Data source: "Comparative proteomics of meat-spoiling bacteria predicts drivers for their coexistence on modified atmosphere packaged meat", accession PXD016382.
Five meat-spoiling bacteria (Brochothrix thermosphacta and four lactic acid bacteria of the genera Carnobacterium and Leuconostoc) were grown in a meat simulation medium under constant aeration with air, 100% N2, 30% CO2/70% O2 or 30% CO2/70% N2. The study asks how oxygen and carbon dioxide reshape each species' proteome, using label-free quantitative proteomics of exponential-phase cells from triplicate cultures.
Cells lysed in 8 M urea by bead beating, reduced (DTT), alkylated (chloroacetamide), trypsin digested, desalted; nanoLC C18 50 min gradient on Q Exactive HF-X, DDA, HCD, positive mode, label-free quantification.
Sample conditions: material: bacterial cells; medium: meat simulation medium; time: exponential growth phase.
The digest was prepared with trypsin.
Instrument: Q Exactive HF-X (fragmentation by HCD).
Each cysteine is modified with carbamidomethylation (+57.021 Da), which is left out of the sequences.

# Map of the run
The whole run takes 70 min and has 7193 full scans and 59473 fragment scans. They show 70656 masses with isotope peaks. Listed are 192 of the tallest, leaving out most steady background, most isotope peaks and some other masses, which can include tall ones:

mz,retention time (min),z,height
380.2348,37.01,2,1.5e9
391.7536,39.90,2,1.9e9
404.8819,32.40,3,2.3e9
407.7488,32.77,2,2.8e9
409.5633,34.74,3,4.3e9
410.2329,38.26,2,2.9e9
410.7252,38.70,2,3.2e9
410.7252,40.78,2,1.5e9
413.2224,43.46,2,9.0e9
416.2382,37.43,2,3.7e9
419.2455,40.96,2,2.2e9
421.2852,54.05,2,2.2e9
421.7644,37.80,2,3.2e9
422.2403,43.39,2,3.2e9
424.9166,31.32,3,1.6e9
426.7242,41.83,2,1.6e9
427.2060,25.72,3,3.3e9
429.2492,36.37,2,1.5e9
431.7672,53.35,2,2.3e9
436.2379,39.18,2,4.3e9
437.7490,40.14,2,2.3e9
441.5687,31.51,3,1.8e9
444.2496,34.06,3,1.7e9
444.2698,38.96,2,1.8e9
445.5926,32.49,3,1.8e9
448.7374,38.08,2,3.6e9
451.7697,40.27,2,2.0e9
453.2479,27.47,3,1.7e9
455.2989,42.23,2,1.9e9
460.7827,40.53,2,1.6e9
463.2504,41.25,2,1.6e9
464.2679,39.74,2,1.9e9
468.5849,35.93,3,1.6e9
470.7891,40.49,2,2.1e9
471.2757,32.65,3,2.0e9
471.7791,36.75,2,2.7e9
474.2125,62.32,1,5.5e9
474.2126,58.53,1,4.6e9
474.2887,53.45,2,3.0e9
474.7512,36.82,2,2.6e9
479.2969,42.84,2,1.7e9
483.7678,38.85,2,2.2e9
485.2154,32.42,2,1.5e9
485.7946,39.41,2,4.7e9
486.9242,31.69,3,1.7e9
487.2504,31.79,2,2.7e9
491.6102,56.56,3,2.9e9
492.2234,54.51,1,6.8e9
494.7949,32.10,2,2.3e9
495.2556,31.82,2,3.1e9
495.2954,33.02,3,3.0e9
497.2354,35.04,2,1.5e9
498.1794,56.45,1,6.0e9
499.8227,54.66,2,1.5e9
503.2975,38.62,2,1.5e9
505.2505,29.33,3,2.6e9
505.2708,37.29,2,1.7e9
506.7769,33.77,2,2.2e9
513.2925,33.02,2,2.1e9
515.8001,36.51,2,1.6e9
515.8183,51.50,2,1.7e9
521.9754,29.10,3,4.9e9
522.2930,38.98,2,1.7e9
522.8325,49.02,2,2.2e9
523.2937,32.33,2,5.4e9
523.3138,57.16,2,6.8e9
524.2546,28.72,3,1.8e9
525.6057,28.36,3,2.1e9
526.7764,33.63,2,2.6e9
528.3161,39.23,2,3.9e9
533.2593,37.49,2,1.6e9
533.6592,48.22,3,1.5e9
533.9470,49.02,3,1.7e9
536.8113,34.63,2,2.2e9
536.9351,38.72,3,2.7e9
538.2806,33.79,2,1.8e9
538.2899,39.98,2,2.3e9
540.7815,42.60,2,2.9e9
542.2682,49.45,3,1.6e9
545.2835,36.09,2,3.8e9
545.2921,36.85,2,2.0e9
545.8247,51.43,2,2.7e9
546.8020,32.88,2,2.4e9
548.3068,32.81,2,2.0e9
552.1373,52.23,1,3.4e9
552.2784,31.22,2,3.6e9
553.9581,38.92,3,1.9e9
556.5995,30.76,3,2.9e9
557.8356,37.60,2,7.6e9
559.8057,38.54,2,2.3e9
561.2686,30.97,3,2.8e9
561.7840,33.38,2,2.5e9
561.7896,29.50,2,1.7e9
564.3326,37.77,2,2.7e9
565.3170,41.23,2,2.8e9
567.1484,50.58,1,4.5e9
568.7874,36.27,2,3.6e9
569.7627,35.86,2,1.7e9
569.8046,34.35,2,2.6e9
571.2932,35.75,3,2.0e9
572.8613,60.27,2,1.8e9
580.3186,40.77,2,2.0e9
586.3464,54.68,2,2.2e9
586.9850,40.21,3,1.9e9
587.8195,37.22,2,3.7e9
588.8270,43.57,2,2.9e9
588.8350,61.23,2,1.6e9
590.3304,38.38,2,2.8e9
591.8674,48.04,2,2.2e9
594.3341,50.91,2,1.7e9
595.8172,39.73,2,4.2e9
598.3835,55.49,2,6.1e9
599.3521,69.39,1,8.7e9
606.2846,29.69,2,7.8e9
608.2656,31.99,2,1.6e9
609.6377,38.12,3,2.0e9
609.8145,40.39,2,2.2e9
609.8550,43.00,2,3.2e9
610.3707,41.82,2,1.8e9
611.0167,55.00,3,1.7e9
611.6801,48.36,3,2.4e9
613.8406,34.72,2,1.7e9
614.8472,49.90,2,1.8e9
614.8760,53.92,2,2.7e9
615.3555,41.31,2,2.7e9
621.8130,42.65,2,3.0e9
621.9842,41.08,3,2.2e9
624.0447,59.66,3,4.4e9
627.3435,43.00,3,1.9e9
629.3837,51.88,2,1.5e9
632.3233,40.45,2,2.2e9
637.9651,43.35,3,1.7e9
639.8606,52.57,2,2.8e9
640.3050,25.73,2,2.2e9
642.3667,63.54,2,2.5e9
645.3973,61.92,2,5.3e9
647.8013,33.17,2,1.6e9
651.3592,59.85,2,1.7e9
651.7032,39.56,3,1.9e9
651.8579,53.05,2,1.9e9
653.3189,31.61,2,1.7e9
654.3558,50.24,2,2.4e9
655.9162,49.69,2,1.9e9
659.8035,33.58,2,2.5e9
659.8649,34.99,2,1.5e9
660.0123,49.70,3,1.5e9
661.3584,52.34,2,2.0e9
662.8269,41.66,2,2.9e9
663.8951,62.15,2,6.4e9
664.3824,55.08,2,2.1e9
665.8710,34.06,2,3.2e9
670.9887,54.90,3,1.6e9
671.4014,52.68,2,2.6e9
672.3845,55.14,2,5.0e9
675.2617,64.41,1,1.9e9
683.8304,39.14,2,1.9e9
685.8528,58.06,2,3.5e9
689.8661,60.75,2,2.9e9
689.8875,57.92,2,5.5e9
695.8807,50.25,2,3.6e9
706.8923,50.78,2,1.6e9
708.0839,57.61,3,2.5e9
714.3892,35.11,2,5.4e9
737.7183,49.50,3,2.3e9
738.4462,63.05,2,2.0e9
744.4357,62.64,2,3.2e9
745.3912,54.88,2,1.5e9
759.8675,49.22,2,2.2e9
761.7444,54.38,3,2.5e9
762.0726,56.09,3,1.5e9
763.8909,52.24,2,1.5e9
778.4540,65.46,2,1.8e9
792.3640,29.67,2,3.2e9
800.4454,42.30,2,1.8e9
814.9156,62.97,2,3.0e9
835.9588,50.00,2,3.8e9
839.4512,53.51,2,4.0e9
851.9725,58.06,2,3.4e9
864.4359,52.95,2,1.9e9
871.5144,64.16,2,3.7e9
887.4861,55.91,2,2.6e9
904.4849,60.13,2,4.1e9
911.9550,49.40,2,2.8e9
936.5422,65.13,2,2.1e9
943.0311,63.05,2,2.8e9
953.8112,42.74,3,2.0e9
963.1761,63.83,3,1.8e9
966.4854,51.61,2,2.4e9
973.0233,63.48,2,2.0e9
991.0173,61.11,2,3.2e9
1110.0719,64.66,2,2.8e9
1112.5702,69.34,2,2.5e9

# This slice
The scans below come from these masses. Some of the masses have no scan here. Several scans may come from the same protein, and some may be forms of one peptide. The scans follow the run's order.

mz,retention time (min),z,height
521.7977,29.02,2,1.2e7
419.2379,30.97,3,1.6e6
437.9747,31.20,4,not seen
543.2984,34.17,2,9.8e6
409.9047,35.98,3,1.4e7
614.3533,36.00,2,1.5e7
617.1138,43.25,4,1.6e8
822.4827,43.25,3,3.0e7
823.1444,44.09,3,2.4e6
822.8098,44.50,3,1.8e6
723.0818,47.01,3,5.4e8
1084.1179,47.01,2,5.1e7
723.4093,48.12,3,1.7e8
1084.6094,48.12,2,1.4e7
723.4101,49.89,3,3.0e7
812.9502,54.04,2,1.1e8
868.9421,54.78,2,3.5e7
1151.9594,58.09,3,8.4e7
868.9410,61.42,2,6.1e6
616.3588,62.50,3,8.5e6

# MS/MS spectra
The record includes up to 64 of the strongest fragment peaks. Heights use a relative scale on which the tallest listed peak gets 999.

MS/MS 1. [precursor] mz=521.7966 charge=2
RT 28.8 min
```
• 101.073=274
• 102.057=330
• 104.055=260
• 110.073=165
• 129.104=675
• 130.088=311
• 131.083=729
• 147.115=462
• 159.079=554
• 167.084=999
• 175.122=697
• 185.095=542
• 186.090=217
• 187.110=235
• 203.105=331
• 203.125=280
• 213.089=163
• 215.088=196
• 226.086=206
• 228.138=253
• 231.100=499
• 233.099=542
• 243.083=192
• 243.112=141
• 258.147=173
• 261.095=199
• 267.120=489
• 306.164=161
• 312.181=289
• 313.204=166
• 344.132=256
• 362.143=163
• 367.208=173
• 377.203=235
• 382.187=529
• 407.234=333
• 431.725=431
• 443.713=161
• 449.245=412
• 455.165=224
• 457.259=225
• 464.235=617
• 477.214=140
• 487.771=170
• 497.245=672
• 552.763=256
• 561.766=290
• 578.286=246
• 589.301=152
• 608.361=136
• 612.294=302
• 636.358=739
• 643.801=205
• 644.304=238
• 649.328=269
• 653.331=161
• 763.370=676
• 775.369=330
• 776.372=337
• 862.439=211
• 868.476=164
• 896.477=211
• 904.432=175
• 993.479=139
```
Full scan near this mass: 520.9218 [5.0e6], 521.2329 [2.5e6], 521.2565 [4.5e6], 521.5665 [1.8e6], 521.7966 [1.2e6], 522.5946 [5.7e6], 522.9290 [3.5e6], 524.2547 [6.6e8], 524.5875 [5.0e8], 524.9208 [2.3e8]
Fragment assignments: y1 = 147.115, y3 = 407.234, b3 = 313.204, b6 = 636.358, b7^2 = 367.208, b8 = 896.477, y1-NH3 = 130.088, y7-H2O = 868.476, a2 = 129.104, a6 = 608.361, immonium E = 102.057
Top candidate: GVRPPEPYK [strong]

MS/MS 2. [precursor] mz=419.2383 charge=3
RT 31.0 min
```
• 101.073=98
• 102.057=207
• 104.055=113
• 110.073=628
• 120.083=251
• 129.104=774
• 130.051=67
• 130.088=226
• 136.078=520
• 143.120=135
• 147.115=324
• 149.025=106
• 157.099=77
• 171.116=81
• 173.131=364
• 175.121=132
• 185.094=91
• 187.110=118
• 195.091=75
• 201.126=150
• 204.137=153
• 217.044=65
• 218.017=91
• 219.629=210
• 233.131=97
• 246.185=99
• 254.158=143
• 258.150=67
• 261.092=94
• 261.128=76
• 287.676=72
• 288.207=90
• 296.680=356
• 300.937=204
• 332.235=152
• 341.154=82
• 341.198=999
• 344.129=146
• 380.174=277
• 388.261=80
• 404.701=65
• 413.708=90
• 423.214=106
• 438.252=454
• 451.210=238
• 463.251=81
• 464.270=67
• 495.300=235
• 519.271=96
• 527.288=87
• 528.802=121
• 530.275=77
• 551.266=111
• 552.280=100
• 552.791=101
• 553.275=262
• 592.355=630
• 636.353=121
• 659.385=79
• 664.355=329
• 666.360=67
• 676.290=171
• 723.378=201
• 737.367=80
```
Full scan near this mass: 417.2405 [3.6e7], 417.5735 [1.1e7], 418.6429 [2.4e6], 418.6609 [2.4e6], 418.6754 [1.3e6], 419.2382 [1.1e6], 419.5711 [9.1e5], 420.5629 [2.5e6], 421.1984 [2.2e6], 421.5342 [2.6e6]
Fragment assignments: y1 = 147.115, y2 = 204.137, y3 = 332.235, y4 = 495.300, y5 = 592.355, y5^2 = 296.680, b2 = 185.094, b3 = 341.198, b4 = 438.252, b4^2 = 219.629, b6 = 664.355, y1-H2O = 129.104, y1-NH3 = 130.088, y2-NH3 = 187.110, a2 = 157.099, a6 = 636.353, immonium E = 102.057, immonium Y = 136.078
Top candidate: [+27.9949]-GVRPPEPYKGK [strong]

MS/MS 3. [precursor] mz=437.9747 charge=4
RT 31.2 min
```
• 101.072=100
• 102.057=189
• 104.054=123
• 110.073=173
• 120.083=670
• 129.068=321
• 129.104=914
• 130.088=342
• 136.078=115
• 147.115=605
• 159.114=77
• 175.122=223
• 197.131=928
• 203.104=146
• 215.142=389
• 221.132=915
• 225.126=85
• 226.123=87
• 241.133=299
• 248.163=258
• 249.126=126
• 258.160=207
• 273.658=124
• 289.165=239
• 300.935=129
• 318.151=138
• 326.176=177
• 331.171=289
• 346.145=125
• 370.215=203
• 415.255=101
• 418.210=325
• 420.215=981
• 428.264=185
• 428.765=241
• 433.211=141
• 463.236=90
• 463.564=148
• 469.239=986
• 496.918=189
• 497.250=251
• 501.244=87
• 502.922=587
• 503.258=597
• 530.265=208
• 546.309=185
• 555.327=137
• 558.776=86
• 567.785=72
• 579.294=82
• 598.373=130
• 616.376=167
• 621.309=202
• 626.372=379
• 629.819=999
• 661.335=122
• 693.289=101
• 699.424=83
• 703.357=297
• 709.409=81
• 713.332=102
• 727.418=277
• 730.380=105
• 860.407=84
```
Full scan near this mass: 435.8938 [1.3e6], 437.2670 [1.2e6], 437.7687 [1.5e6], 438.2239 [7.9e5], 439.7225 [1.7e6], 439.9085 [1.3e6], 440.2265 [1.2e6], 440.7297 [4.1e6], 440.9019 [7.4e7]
Fragment assignments: y1 = 175.122, y2 = 289.165, y3 = 418.210, y4 = 546.309, y4^2 = 273.658, y5 = 661.335, y5^2 = 331.171, y8^2 = 501.244, y9^2 = 579.294, y10^2 = 629.819, y10^3 = 420.215, y11^2 = 703.357, y11^3 = 469.239, y12^3 = 502.922, y10-NH3^2 = 621.309, b2-H2O = 225.126, b3-H2O = 326.176, a1 = 102.057, a2 = 215.142, int. TF-CO = 221.132, int. TF = 249.126, int. TR = 258.160, int. RPNE = 497.250, immonium F = 120.083, y12^3 isotope = 503.258
Top candidate: EITFTRPNEDKENR [very strong]

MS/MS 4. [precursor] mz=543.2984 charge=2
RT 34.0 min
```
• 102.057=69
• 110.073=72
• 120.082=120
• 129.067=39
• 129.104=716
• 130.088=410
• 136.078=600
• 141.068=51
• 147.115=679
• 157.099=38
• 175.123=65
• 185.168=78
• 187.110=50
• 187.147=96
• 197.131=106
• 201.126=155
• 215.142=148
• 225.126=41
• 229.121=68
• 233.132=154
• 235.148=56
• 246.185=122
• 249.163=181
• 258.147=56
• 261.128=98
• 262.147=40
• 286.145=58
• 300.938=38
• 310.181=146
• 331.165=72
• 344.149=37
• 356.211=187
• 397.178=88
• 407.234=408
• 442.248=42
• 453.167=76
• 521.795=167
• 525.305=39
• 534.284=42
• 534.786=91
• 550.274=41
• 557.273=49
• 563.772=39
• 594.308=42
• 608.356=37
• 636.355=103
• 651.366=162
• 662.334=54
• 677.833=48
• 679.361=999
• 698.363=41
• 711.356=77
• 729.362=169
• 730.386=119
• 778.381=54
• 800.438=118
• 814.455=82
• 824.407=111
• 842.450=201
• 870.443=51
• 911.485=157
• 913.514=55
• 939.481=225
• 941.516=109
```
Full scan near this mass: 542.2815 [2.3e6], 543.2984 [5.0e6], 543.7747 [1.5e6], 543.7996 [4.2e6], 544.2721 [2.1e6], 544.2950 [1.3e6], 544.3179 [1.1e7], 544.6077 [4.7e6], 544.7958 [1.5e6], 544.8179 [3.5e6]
Relative to scan 1, this peptide measures about 43.00 Da heavier. The peaks in common include scan 1's y1 and y3. Moved by the same mass: scan 1's b3 to 356.211, b6 to 679.361, b8 to 939.481.
Fragment assignments: y1 = 147.115, y2 = 310.181, y3 = 407.234, y6 = 730.386, b3 = 356.211, b6 = 679.361, b8 = 939.481, y1-H2O = 129.104, y1-NH3 = 130.088, b6-NH3 = 662.334, a6 = 651.366, a8 = 911.485, parent-NH3^2 = 534.786, int. PY-CO = 233.132, int. PY = 261.128, immonium E = 102.057, immonium Y = 136.078
Top candidate: [+43.0058]-GVRPPEPYK [weak]

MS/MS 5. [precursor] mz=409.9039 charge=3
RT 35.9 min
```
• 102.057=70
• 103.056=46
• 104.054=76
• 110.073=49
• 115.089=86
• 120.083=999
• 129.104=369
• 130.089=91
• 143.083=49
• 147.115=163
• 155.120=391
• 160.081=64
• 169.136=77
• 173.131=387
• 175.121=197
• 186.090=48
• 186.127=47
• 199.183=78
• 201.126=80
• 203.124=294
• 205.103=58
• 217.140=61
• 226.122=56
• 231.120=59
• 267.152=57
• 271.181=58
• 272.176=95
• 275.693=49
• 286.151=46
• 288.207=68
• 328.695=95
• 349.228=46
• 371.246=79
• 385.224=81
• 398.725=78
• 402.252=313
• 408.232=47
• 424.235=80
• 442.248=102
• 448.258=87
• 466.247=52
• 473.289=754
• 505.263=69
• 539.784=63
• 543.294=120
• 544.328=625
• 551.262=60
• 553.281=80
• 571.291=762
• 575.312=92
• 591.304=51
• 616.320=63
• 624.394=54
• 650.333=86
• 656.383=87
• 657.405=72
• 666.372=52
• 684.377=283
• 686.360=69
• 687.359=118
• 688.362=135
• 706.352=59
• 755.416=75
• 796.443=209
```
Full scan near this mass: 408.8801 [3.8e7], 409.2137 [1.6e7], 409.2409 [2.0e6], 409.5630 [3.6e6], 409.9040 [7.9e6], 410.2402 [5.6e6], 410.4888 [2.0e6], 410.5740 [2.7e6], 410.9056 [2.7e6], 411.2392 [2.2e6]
Fragment assignments: y1 = 175.121, y2 = 288.207, y3 = 402.252, y4 = 473.289, y5 = 544.328, b3 = 385.224, b4 = 442.248, b5 = 571.291, b6 = 684.377, b7 = 755.416, y2-NH3 = 271.181, b4-H2O = 424.235, b5-H2O = 553.281, b6-H2O = 666.372, a1 = 102.057, a5 = 543.294, a6 = 656.383
Top candidate: ERVGELAANIR [very strong]

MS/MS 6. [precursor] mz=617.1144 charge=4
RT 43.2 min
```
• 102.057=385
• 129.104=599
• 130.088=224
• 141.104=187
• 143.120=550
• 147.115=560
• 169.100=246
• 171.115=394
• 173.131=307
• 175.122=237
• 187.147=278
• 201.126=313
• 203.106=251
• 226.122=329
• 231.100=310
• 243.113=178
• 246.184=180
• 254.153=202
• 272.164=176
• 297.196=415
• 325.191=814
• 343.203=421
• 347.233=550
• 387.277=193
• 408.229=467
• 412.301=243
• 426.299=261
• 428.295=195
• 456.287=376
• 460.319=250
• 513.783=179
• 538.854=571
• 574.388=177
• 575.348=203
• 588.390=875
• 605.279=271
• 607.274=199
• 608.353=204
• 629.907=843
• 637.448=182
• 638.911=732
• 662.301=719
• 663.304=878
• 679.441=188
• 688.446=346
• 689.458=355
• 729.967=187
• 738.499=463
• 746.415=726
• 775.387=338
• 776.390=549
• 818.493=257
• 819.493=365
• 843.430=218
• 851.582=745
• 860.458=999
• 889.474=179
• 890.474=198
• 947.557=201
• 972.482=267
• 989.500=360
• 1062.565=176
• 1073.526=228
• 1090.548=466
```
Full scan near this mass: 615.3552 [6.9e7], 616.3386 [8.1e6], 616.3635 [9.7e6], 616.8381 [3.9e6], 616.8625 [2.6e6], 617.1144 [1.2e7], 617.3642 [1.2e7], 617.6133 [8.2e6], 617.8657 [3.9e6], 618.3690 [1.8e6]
Fragment assignments: y1 = 147.115, y2 = 246.184, y3 = 347.233, y4 = 460.319, y5 = 575.348, y7 = 746.415, y8 = 860.458, y9 = 989.500, y10 = 1090.548, b2 = 171.115, b6 = 637.448, b7 = 738.499, b8 = 851.582, b8^2 = 426.299, b11^2 = 538.854, b12^2 = 588.390, b13^2 = 638.911, b14^2 = 688.446, y1-H2O = 129.104, y1-NH3 = 130.088, y8-NH3 = 843.430, y9-NH3 = 972.482, y10-NH3 = 1073.526, b3-H2O^2 = 141.104, b13-H2O^2 = 629.907, b14-H2O^2 = 679.441, b15-H2O^2 = 729.967, a2 = 143.120, int. PA = 169.100, int. VT-CO = 173.131, int. VT = 201.126, int. TE-CO = 203.106, int. PAG = 226.122, int. TE = 231.100, int. PAGV = 325.191, immonium E = 102.057
Top candidate: IGKKPITIPAGVTVTENGNDITVK [very strong]

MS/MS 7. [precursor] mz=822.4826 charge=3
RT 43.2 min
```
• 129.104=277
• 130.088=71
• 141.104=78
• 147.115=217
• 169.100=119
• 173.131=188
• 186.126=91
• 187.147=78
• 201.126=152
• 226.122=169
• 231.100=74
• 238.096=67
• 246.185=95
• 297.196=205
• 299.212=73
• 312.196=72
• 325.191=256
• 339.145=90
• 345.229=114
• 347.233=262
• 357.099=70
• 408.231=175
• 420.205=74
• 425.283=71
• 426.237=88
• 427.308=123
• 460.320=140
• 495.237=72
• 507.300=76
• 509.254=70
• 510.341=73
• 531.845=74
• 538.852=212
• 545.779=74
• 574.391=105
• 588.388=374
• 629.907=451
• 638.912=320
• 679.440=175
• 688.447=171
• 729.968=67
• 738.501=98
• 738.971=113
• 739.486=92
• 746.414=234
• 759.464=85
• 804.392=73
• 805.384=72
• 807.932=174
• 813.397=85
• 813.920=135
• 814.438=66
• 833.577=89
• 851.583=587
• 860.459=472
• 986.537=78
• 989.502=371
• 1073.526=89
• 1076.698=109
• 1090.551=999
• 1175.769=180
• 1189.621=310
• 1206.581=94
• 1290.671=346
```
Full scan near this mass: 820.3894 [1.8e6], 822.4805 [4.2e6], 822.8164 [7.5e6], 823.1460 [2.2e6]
The same neutral mass as scan 6, in a different charge state and at about the same time. Shared peaks include scan 6's y1, y2, y3, y4, y7, y8, y9 and y10.
Fragment assignments: y1 = 147.115, y2 = 246.185, y3 = 347.233, y4 = 460.320, y7 = 746.414, y8 = 860.459, y9 = 989.502, y10 = 1090.551, y10^2 = 545.779, y11 = 1189.621, y12 = 1290.671, y16^2 = 807.932, b3 = 299.212, b4 = 427.308, b7 = 738.501, b8 = 851.583, b10^2 = 510.341, b11 = 1076.698, b11^2 = 538.852, b12 = 1175.769, b12^2 = 588.388, b13^2 = 638.912, b14^2 = 688.447, b15^2 = 738.971, y1-H2O = 129.104, y1-NH3 = 130.088, y10-NH3 = 1073.526, b3-H2O^2 = 141.104, b8-H2O = 833.577, b13-H2O^2 = 629.907, b14-H2O^2 = 679.440, b15-H2O^2 = 729.968, int. PA = 169.100, int. VT-CO = 173.131, int. GK = 186.126, int. VT = 201.126, int. PAG = 226.122, int. TE = 231.100, int. PIT = 312.196, int. PAGV = 325.191, int. PITI = 425.283, int. PAGVT = 426.237
Top candidate: IGKKPITIPAGVTVTENGNDITVK [very strong]

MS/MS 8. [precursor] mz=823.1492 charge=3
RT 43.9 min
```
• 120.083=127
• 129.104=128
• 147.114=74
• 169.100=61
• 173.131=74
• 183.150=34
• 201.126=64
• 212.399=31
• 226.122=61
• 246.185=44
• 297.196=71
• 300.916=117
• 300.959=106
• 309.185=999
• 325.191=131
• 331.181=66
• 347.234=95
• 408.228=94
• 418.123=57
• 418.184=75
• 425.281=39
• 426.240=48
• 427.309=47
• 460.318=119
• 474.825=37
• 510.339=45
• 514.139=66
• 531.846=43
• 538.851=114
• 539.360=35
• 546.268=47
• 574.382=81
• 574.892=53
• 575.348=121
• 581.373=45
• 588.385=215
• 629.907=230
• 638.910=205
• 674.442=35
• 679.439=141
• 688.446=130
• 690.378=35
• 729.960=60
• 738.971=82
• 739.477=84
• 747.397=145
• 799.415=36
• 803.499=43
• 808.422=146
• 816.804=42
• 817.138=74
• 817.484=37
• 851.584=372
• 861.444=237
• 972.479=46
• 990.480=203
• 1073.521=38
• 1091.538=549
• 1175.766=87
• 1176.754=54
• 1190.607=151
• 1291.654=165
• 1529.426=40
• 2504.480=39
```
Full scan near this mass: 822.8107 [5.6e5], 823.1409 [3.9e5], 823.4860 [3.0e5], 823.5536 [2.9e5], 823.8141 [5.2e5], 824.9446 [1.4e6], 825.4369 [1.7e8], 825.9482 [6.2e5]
Fragment assignments: y1 = 147.114, y2 = 246.185, y3 = 347.234, y4 = 460.318, y5 = 575.348, y6 = 690.378, y7 = 747.397, y8 = 861.444, y9 = 990.480, y10 = 1091.538, y10^2 = 546.268, y11 = 1190.607, y12 = 1291.654, y16^2 = 808.422, b4 = 427.309, b8 = 851.584, b9^2 = 474.825, b10^2 = 510.339, b11^2 = 538.851, b12 = 1175.766, b12^2 = 588.385, b13^2 = 638.910, b14^2 = 688.446, b15^2 = 738.971, b16^2 = 803.499, y1-H2O = 129.104, y9-H2O = 972.479, y10-H2O = 1073.521, y16-H2O^2 = 799.415, b13-H2O^2 = 629.907, b14-H2O^2 = 679.439, b15-H2O^2 = 729.960, parent-H2O^3 = 816.804, parent-NH3^3 = 817.138, int. PA = 169.100, int. VT-CO = 173.131, int. VT = 201.126, int. PAG = 226.122, int. PAGV = 325.191, int. PITI = 425.281, int. PAGVT = 426.240, b15^2 isotope = 739.477
Top candidate: IGKKPITIPAGVTVTENGN[+0.9840]DITVK via the M+1 peak [strong]

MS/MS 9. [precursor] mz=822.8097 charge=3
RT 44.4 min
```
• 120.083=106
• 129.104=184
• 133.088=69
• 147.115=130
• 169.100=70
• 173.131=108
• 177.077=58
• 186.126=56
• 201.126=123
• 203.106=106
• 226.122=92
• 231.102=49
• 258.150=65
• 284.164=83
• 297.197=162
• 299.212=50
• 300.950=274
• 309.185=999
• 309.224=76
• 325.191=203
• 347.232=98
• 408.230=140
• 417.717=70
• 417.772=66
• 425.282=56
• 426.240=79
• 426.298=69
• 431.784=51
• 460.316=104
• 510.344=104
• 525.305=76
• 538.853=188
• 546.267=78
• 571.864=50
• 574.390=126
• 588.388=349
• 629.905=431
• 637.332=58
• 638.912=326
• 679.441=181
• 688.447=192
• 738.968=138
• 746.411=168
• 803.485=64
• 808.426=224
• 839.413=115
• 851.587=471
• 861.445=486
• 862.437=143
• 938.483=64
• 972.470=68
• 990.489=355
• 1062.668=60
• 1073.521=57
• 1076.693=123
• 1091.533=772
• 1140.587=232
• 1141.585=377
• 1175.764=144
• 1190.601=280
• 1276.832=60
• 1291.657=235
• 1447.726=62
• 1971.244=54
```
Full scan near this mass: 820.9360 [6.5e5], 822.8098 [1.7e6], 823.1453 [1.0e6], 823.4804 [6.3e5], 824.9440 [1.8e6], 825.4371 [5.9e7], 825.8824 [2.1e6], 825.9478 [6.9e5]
Against scan 6, the neutral mass is about 0.98 Da heavier. Shared peaks include scan 6's b11^2, b12^2, b13^2, b14^2, y1, y3, y4 and y7. Shifted by that mass: that scan's y8 to 861.445, y9 to 990.489, y10 to 1091.533.
Fragment assignments: y1 = 147.115, y3 = 347.232, y4 = 460.316, y7 = 746.411, y8 = 861.445, y9 = 990.489, y10 = 1091.533, y10^2 = 546.267, y11 = 1190.601, y12 = 1291.657, y14 = 1447.726, y16^2 = 808.426, b3 = 299.212, b8 = 851.587, b8^2 = 426.298, b10^2 = 510.344, b11 = 1076.693, b11^2 = 538.853, b12 = 1175.764, b12^2 = 588.388, b13 = 1276.832, b13^2 = 638.912, b14^2 = 688.447, b15^2 = 738.968, b16^2 = 803.485, y1-H2O = 129.104, y9-H2O = 972.470, y10-H2O = 1073.521, y12-H2O^2 = 637.332, b8-NH3^2 = 417.772, b13-H2O^2 = 629.905, b14-H2O^2 = 679.441, int. PA = 169.100, int. VT-CO = 173.131, int. GK = 186.126, int. VT = 201.126, int. TE-CO = 203.106, int. PAG = 226.122, int. TE = 231.102, int. GVT = 258.150, int. PAGV = 325.191, int. PITI = 425.282, int. PAGVT = 426.240
Top candidate: IGKKPITIPAGVTVTEN[+0.9840]GNDITVK [very strong]

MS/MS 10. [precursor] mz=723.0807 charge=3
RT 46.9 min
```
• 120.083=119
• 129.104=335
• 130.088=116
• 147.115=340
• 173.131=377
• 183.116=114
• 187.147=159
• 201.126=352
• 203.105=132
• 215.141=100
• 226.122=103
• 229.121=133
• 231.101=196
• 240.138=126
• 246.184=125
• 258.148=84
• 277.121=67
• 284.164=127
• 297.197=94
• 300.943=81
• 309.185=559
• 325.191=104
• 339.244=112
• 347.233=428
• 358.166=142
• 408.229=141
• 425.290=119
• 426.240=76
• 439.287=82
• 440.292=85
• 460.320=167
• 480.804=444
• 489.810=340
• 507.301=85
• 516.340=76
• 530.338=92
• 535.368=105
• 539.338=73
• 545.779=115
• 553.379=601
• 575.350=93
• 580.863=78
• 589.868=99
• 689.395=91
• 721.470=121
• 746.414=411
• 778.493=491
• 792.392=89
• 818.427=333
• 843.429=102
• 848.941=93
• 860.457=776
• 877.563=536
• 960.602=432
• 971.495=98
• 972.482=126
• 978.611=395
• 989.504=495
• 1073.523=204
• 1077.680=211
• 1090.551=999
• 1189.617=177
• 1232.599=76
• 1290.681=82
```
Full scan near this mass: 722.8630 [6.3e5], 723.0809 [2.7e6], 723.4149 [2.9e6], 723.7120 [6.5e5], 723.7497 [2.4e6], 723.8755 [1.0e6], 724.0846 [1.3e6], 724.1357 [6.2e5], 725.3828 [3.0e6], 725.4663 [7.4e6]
Against scan 7, the neutral mass is about 298.21 Da lighter. Shared peaks include scan 7's y4, y7, y8, y9, y10, y10^2, y11 and y12. Moved by the same mass, divided by the ion's charge: that scan's b7 to 440.292 (b4 here), b8 to 553.379 (b5 here), b11 to 778.493 (b8 here), b12 to 877.563 (b9 here), b12^2 to 439.287 (b9^2 here).
Fragment assignments: y1 = 147.115, y2 = 246.184, y3 = 347.233, y4 = 460.320, y5 = 575.350, y6 = 689.395, y7 = 746.414, y8 = 860.457, y9 = 989.504, y10 = 1090.551, y10^2 = 545.779, y11 = 1189.617, y12 = 1290.681, b3 = 339.244, b4 = 440.292, b5 = 553.379, b7 = 721.470, b8 = 778.493, b9 = 877.563, b9^2 = 439.287, b10 = 978.611, b10^2 = 489.810, b11 = 1077.680, b12^2 = 589.868, y1-H2O = 129.104, y1-NH3 = 130.088, y8-NH3 = 843.429, y9-H2O = 971.495, y9-NH3 = 972.482, y10-NH3 = 1073.523, b5-H2O = 535.368, b10-H2O = 960.602, b10-H2O^2 = 480.804, b11-H2O^2 = 530.338, b12-H2O^2 = 580.863, int. VT-CO = 173.131, int. VT-H2O = 183.116, int. IT-CO = 187.147, int. VT = 201.126, int. TE-CO = 203.105, int. IT = 215.141, int. PAG = 226.122, int. DI = 229.121, int. TE = 231.101, int. GVT-H2O = 240.138, int. GVT = 258.148, int. PAGV = 325.191, int. PAGVT = 426.240
Top candidate: KPITIPAGVTVTENGNDITVK [very strong]

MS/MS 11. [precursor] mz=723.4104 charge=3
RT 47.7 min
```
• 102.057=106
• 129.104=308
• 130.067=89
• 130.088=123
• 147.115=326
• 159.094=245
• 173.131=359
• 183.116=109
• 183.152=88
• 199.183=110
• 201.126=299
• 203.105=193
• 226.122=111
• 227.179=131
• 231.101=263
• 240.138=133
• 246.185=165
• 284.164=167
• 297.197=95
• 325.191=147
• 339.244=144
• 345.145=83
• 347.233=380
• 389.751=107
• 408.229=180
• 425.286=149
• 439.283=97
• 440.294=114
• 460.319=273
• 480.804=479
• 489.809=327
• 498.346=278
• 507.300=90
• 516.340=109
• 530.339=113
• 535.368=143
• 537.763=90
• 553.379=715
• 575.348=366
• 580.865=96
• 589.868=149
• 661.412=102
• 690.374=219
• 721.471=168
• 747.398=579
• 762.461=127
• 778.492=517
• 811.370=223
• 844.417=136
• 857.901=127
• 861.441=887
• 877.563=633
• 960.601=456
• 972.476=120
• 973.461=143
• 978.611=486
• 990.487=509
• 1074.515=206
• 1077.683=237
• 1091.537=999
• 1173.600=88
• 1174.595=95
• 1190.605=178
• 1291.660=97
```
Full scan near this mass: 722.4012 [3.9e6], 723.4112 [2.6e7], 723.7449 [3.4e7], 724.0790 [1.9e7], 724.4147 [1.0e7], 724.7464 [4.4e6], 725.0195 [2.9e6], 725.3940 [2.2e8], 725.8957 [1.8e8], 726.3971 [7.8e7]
Against scan 10, the neutral mass is about 0.99 Da heavier. The peaks in common include scan 10's b10^2, b11, b12^2, y1, y2, y3, y4 and y5. Moved by the same mass: that scan's y6 to 690.374, y7 to 747.398, y8 to 861.441, y9 to 990.487, y10 to 1091.537.
Fragment assignments: y1 = 147.115, y2 = 246.185, y3 = 347.233, y4 = 460.319, y5 = 575.348, y6 = 690.374, y7 = 747.398, y8 = 861.441, y9 = 990.487, y10 = 1091.537, y11 = 1190.605, y12 = 1291.660, b3 = 339.244, b4 = 440.294, b5 = 553.379, b7 = 721.471, b8 = 778.492, b8^2 = 389.751, b9 = 877.563, b9^2 = 439.283, b10 = 978.611, b10^2 = 489.809, b11 = 1077.683, b12^2 = 589.868, y1-H2O = 129.104, y1-NH3 = 130.088, y8-NH3 = 844.417, y9-H2O = 972.476, y9-NH3 = 973.461, y10-NH3 = 1074.515, y10-NH3^2 = 537.763, b5-H2O = 535.368, b10-H2O = 960.601, b10-H2O^2 = 480.804, b11-H2O^2 = 530.339, b12-H2O^2 = 580.865, int. VT-CO = 173.131, int. VT-H2O = 183.116, int. VT = 201.126, int. TE-CO = 203.105, int. PAG = 226.122, int. TE = 231.101, int. PAGV = 325.191, int. TEN = 345.145, immonium E = 102.057
Top candidate: KPITIPAGVTVTENGN[+0.9840]DITVK [very strong]

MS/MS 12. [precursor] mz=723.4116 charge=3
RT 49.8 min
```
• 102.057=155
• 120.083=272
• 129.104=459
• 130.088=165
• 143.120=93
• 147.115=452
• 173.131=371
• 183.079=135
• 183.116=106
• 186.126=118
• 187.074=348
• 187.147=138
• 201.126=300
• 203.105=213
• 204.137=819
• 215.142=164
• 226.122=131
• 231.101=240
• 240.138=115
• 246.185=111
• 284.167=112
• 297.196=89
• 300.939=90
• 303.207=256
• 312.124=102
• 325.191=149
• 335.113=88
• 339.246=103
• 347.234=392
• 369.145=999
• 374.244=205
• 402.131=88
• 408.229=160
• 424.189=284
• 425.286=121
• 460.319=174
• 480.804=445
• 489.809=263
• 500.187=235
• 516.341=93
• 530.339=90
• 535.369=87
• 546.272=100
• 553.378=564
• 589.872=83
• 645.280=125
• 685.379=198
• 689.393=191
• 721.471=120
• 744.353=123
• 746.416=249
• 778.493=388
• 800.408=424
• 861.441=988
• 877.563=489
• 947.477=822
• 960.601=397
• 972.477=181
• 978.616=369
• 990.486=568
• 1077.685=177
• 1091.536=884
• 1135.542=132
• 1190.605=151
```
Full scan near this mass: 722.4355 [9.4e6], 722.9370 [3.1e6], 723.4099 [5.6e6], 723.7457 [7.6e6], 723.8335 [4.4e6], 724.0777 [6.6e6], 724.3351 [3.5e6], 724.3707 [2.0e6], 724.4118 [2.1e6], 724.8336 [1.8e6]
The same precursor as scan 11, but 2 min later. A modification may sit on another residue here, which would move the fragments between the two sites. The peaks in common include that scan's y1, y2, y3, y4, y8, y9, y10 and y11.
Fragment assignments: y1 = 147.115, y2 = 246.185, y3 = 347.234, y4 = 460.319, y6 = 689.393, y7 = 746.416, y8 = 861.441, y9 = 990.486, y10 = 1091.536, y10^2 = 546.272, y11 = 1190.605, b3 = 339.246, b5 = 553.378, b7 = 721.471, b8 = 778.493, b9 = 877.563, b10 = 978.616, b10^2 = 489.809, b11 = 1077.685, b12^2 = 589.872, y1-H2O = 129.104, y1-NH3 = 130.088, y9-H2O = 972.477, b5-H2O = 535.369, b10-H2O = 960.601, b10-H2O^2 = 480.804, b11-H2O^2 = 530.339, int. VT-CO = 173.131, int. VT-H2O = 183.116, int. IT-CO = 187.147, int. VT = 201.126, int. TE-CO = 203.105, int. IT = 215.142, int. PAG = 226.122, int. TE = 231.101, int. PAGV = 325.191, int. N[+0.9840]GND = 402.131, immonium E = 102.057
Top candidate: KPITIPAGVTVTEN[+0.9840]GNDITVK [very strong]

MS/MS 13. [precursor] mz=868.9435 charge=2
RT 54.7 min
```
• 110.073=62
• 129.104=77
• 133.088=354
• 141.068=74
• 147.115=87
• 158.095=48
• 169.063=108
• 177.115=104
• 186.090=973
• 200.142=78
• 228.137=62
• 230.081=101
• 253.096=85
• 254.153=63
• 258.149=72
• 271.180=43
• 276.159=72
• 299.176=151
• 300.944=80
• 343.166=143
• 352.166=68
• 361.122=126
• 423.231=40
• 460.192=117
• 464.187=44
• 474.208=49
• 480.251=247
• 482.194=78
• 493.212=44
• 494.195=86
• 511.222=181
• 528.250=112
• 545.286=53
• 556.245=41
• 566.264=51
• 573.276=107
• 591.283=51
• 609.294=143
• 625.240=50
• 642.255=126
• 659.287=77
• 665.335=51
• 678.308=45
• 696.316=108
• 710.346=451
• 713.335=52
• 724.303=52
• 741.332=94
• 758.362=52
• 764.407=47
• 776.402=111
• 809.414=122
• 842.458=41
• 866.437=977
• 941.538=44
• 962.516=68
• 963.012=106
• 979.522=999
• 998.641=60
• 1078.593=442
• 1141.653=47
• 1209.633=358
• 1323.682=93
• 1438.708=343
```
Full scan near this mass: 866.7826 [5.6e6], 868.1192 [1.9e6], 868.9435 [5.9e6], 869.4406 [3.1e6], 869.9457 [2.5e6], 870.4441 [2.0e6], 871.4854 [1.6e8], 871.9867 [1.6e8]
Fragment assignments: y1 = 147.115, y2 = 276.159, y3 = 423.231, y4 = 480.251, y5 = 609.294, y6 = 710.346, y7 = 809.414, y8 = 866.437, y9 = 979.522, y10 = 1078.593, y11 = 1209.633, y12 = 1323.682, y13 = 1438.708, y14^2 = 776.402, b2 = 186.090, b3 = 299.176, b5 = 528.250, b6 = 659.287, b7 = 758.362, y1-H2O = 129.104, y2-H2O = 258.149, y5-H2O = 591.283, b2-NH3 = 169.063, b5-NH3 = 511.222, b7-NH3 = 741.332, a2 = 158.095, a3 = 271.180, int. NL-CO = 200.142, int. NL = 228.137, int. N[+0.9840]N = 230.081, int. NLN[+0.9840] = 343.166, int. N[+0.9840]NM = 361.122, int. N[+0.9840]NMV = 460.192, int. LN[+0.9840]NM = 474.208
Top candidate: ANLN[+0.9840]NMVIGVTEGFEK [strong]

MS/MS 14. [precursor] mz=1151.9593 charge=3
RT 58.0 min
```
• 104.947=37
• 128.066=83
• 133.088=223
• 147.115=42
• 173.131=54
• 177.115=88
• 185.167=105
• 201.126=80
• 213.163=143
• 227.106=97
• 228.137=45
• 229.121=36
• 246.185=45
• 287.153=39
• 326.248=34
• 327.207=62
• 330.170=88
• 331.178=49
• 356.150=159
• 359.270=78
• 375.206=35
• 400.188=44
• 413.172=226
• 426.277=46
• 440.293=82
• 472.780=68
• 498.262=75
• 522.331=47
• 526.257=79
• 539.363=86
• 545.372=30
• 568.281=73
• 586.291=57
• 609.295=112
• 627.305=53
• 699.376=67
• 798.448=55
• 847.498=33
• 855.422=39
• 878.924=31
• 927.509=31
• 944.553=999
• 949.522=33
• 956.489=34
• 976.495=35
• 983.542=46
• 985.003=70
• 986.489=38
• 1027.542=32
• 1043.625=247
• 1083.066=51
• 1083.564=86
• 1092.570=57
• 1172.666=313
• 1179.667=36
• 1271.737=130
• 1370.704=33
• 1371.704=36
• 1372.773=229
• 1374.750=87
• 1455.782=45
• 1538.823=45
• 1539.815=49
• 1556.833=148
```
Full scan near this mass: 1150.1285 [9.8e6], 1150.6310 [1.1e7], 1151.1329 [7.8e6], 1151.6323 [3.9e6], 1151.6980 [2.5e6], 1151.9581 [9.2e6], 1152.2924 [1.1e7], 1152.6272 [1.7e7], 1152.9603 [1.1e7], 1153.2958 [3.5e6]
Fragment assignments: y1 = 147.115, y2 = 246.185, y3 = 359.270, y5 = 545.372, y8 = 847.498, y9 = 944.553, y9^2 = 472.780, y10 = 1043.625, y11 = 1172.666, y12 = 1271.737, y18^2 = 949.522, b2 = 213.163, b3 = 326.248, b4 = 440.293, b5 = 539.363, b9 = 983.542, b11 = 1179.667, b13 = 1455.782, b14 = 1556.833, b17^2 = 956.489, b18^2 = 985.003, b5-NH3 = 522.331, b14-H2O = 1538.823, b14-NH3 = 1539.815, b18-NH3^2 = 976.495, b20-H2O^2 = 1083.066, b20-NH3^2 = 1083.564, a2 = 185.167, int. TV-CO = 173.131, int. TV = 201.126, int. PE = 227.106, int. LN = 228.137, int. VE = 229.121, int. VLN = 327.207, int. TVE = 330.170, int. PEE = 356.150, int. PSNT = 400.188, int. PEEG = 413.172, int. VLNV = 426.277, int. PEEGI = 526.257, int. PSNTSV = 586.291, int. PEEGIT = 627.305
Top candidate: LVLNVGYSHPVEFTPEEGITVEVPSNTSVIVK [very strong]

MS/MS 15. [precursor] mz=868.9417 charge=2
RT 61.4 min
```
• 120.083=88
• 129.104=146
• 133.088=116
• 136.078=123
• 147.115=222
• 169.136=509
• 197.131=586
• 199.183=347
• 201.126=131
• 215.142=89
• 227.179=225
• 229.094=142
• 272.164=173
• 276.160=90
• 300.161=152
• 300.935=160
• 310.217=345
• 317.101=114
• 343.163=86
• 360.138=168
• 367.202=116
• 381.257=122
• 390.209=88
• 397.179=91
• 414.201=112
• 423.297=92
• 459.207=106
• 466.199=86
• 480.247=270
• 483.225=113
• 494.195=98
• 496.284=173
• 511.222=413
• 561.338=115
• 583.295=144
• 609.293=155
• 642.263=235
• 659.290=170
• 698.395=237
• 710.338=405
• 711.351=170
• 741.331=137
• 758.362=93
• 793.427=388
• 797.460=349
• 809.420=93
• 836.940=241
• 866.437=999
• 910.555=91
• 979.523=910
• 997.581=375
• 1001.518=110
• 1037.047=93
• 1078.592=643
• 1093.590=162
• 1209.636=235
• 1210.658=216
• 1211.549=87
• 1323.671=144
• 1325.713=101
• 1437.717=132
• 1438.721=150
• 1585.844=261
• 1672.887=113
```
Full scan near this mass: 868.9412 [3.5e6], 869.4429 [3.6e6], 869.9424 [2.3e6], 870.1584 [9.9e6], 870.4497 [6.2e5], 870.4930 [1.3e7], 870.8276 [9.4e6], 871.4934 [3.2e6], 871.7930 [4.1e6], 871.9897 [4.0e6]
The same precursor as scan 13, but 7 min later. A modification may sit on another residue here, which would move the fragments between the two sites. The peaks in common include scan 13's y5, y6, y7, y8, y9, y10, y11 and y12.
Fragment assignments: y1 = 147.115, y2 = 276.160, y4 = 480.247, y5 = 609.293, y6 = 710.338, y7 = 809.420, y8 = 866.437, y9 = 979.523, y10 = 1078.592, y11 = 1209.636, y12 = 1323.671, y13 = 1437.717, b3 = 300.161, b4 = 414.201, b6 = 659.290, b7 = 758.362, y1-H2O = 129.104, b4-NH3 = 397.179, b5-NH3 = 511.222, b6-NH3 = 642.263, b7-NH3 = 741.331, a3 = 272.164, int. VT = 201.126, int. NN = 229.094, int. N[+0.9840]LN = 343.163, int. NNM = 360.138, int. NNMV = 459.207, immonium F = 120.083, y13 isotope = 1438.721
Top candidate: AN[+0.9840]LNNMVIGVTEGFEK [very strong]

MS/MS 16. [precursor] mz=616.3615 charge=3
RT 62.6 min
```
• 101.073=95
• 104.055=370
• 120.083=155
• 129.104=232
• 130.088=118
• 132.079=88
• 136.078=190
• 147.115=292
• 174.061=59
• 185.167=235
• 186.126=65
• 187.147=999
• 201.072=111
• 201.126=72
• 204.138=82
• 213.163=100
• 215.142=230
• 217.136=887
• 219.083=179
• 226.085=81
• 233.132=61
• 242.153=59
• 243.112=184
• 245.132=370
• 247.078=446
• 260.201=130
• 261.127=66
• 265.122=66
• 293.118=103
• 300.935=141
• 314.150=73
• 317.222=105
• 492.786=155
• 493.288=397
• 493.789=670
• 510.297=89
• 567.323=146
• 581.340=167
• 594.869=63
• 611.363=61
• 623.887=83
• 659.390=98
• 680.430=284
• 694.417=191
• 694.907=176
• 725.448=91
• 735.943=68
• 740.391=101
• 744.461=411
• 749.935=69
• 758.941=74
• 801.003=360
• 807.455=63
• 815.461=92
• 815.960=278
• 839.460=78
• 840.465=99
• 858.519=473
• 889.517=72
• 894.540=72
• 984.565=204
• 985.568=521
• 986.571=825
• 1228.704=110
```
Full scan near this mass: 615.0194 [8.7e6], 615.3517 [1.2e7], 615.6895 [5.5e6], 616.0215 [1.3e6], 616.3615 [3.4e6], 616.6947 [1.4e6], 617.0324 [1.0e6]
Fragment assignments: y1 = 147.115, y2 = 260.201, y4 = 510.297, y5 = 581.340, y6 = 694.417, y8 = 894.540, y11^2 = 623.887, y12^2 = 680.430, y13^2 = 744.461, y14^2 = 801.003, y15^2 = 858.519, b2 = 247.078, y1-H2O = 129.104, y1-NH3 = 130.088, y13-NH3^2 = 735.943, b6-NH3 = 740.391, a2 = 219.083, immonium Q = 101.073, immonium M = 104.055, immonium Y = 136.078
Top candidate: MDIQLRPVSLLASYLK [very strong]

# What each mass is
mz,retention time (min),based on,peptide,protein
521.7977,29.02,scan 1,GVRPPEPYK,rplF
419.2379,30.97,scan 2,[+27.9949]-GVRPPEPYKGK,rplF
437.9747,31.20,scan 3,EITFTRPNEDKENR,rplF
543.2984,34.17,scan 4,[+43.0058]-GVRPPEPYK (uncertain),"rplF, if the peptide is right"
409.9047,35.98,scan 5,ERVGELAANIR,rplF
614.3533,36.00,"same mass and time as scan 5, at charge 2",ERVGELAANIR,rplF
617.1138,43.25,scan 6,IGKKPITIPAGVTVTENGNDITVK,rplF
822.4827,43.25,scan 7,IGKKPITIPAGVTVTENGNDITVK,rplF
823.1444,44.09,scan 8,IGKKPITIPAGVTVTENGN[+0.9840]DITVK via the M+1 peak,rplF
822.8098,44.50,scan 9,IGKKPITIPAGVTVTEN[+0.9840]GNDITVK,rplF
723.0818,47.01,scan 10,KPITIPAGVTVTENGNDITVK,rplF
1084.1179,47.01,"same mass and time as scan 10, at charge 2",KPITIPAGVTVTENGNDITVK,rplF
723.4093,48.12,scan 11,KPITIPAGVTVTENGN[+0.9840]DITVK,rplF
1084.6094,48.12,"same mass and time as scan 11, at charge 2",KPITIPAGVTVTENGN[+0.9840]DITVK,rplF
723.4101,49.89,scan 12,KPITIPAGVTVTEN[+0.9840]GNDITVK,rplF
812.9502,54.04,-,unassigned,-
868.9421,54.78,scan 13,ANLN[+0.9840]NMVIGVTEGFEK,rplF
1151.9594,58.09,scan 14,LVLNVGYSHPVEFTPEEGITVEVPSNTSVIVK,rplF
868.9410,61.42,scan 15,AN[+0.9840]LNNMVIGVTEGFEK,rplF
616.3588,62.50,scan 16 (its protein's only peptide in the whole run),MDIQLRPVSLLASYLK,Aminoglycoside 6-adenylyltransferase (A0AAW8R978) (rests on one peptide)

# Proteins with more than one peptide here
- Scans 1, 2, 3, 5, 6, 7, 8, 9, 10, 11, 12, 13, 14 and 15: 8 peptides of Large ribosomal subunit protein uL6 (rplF, A0A2R7ZUG4). These scans cover residues 4-27, 49-62, 70-85, 103-134 and 139-160 of its 178 residues. Scan 4 may belong here too.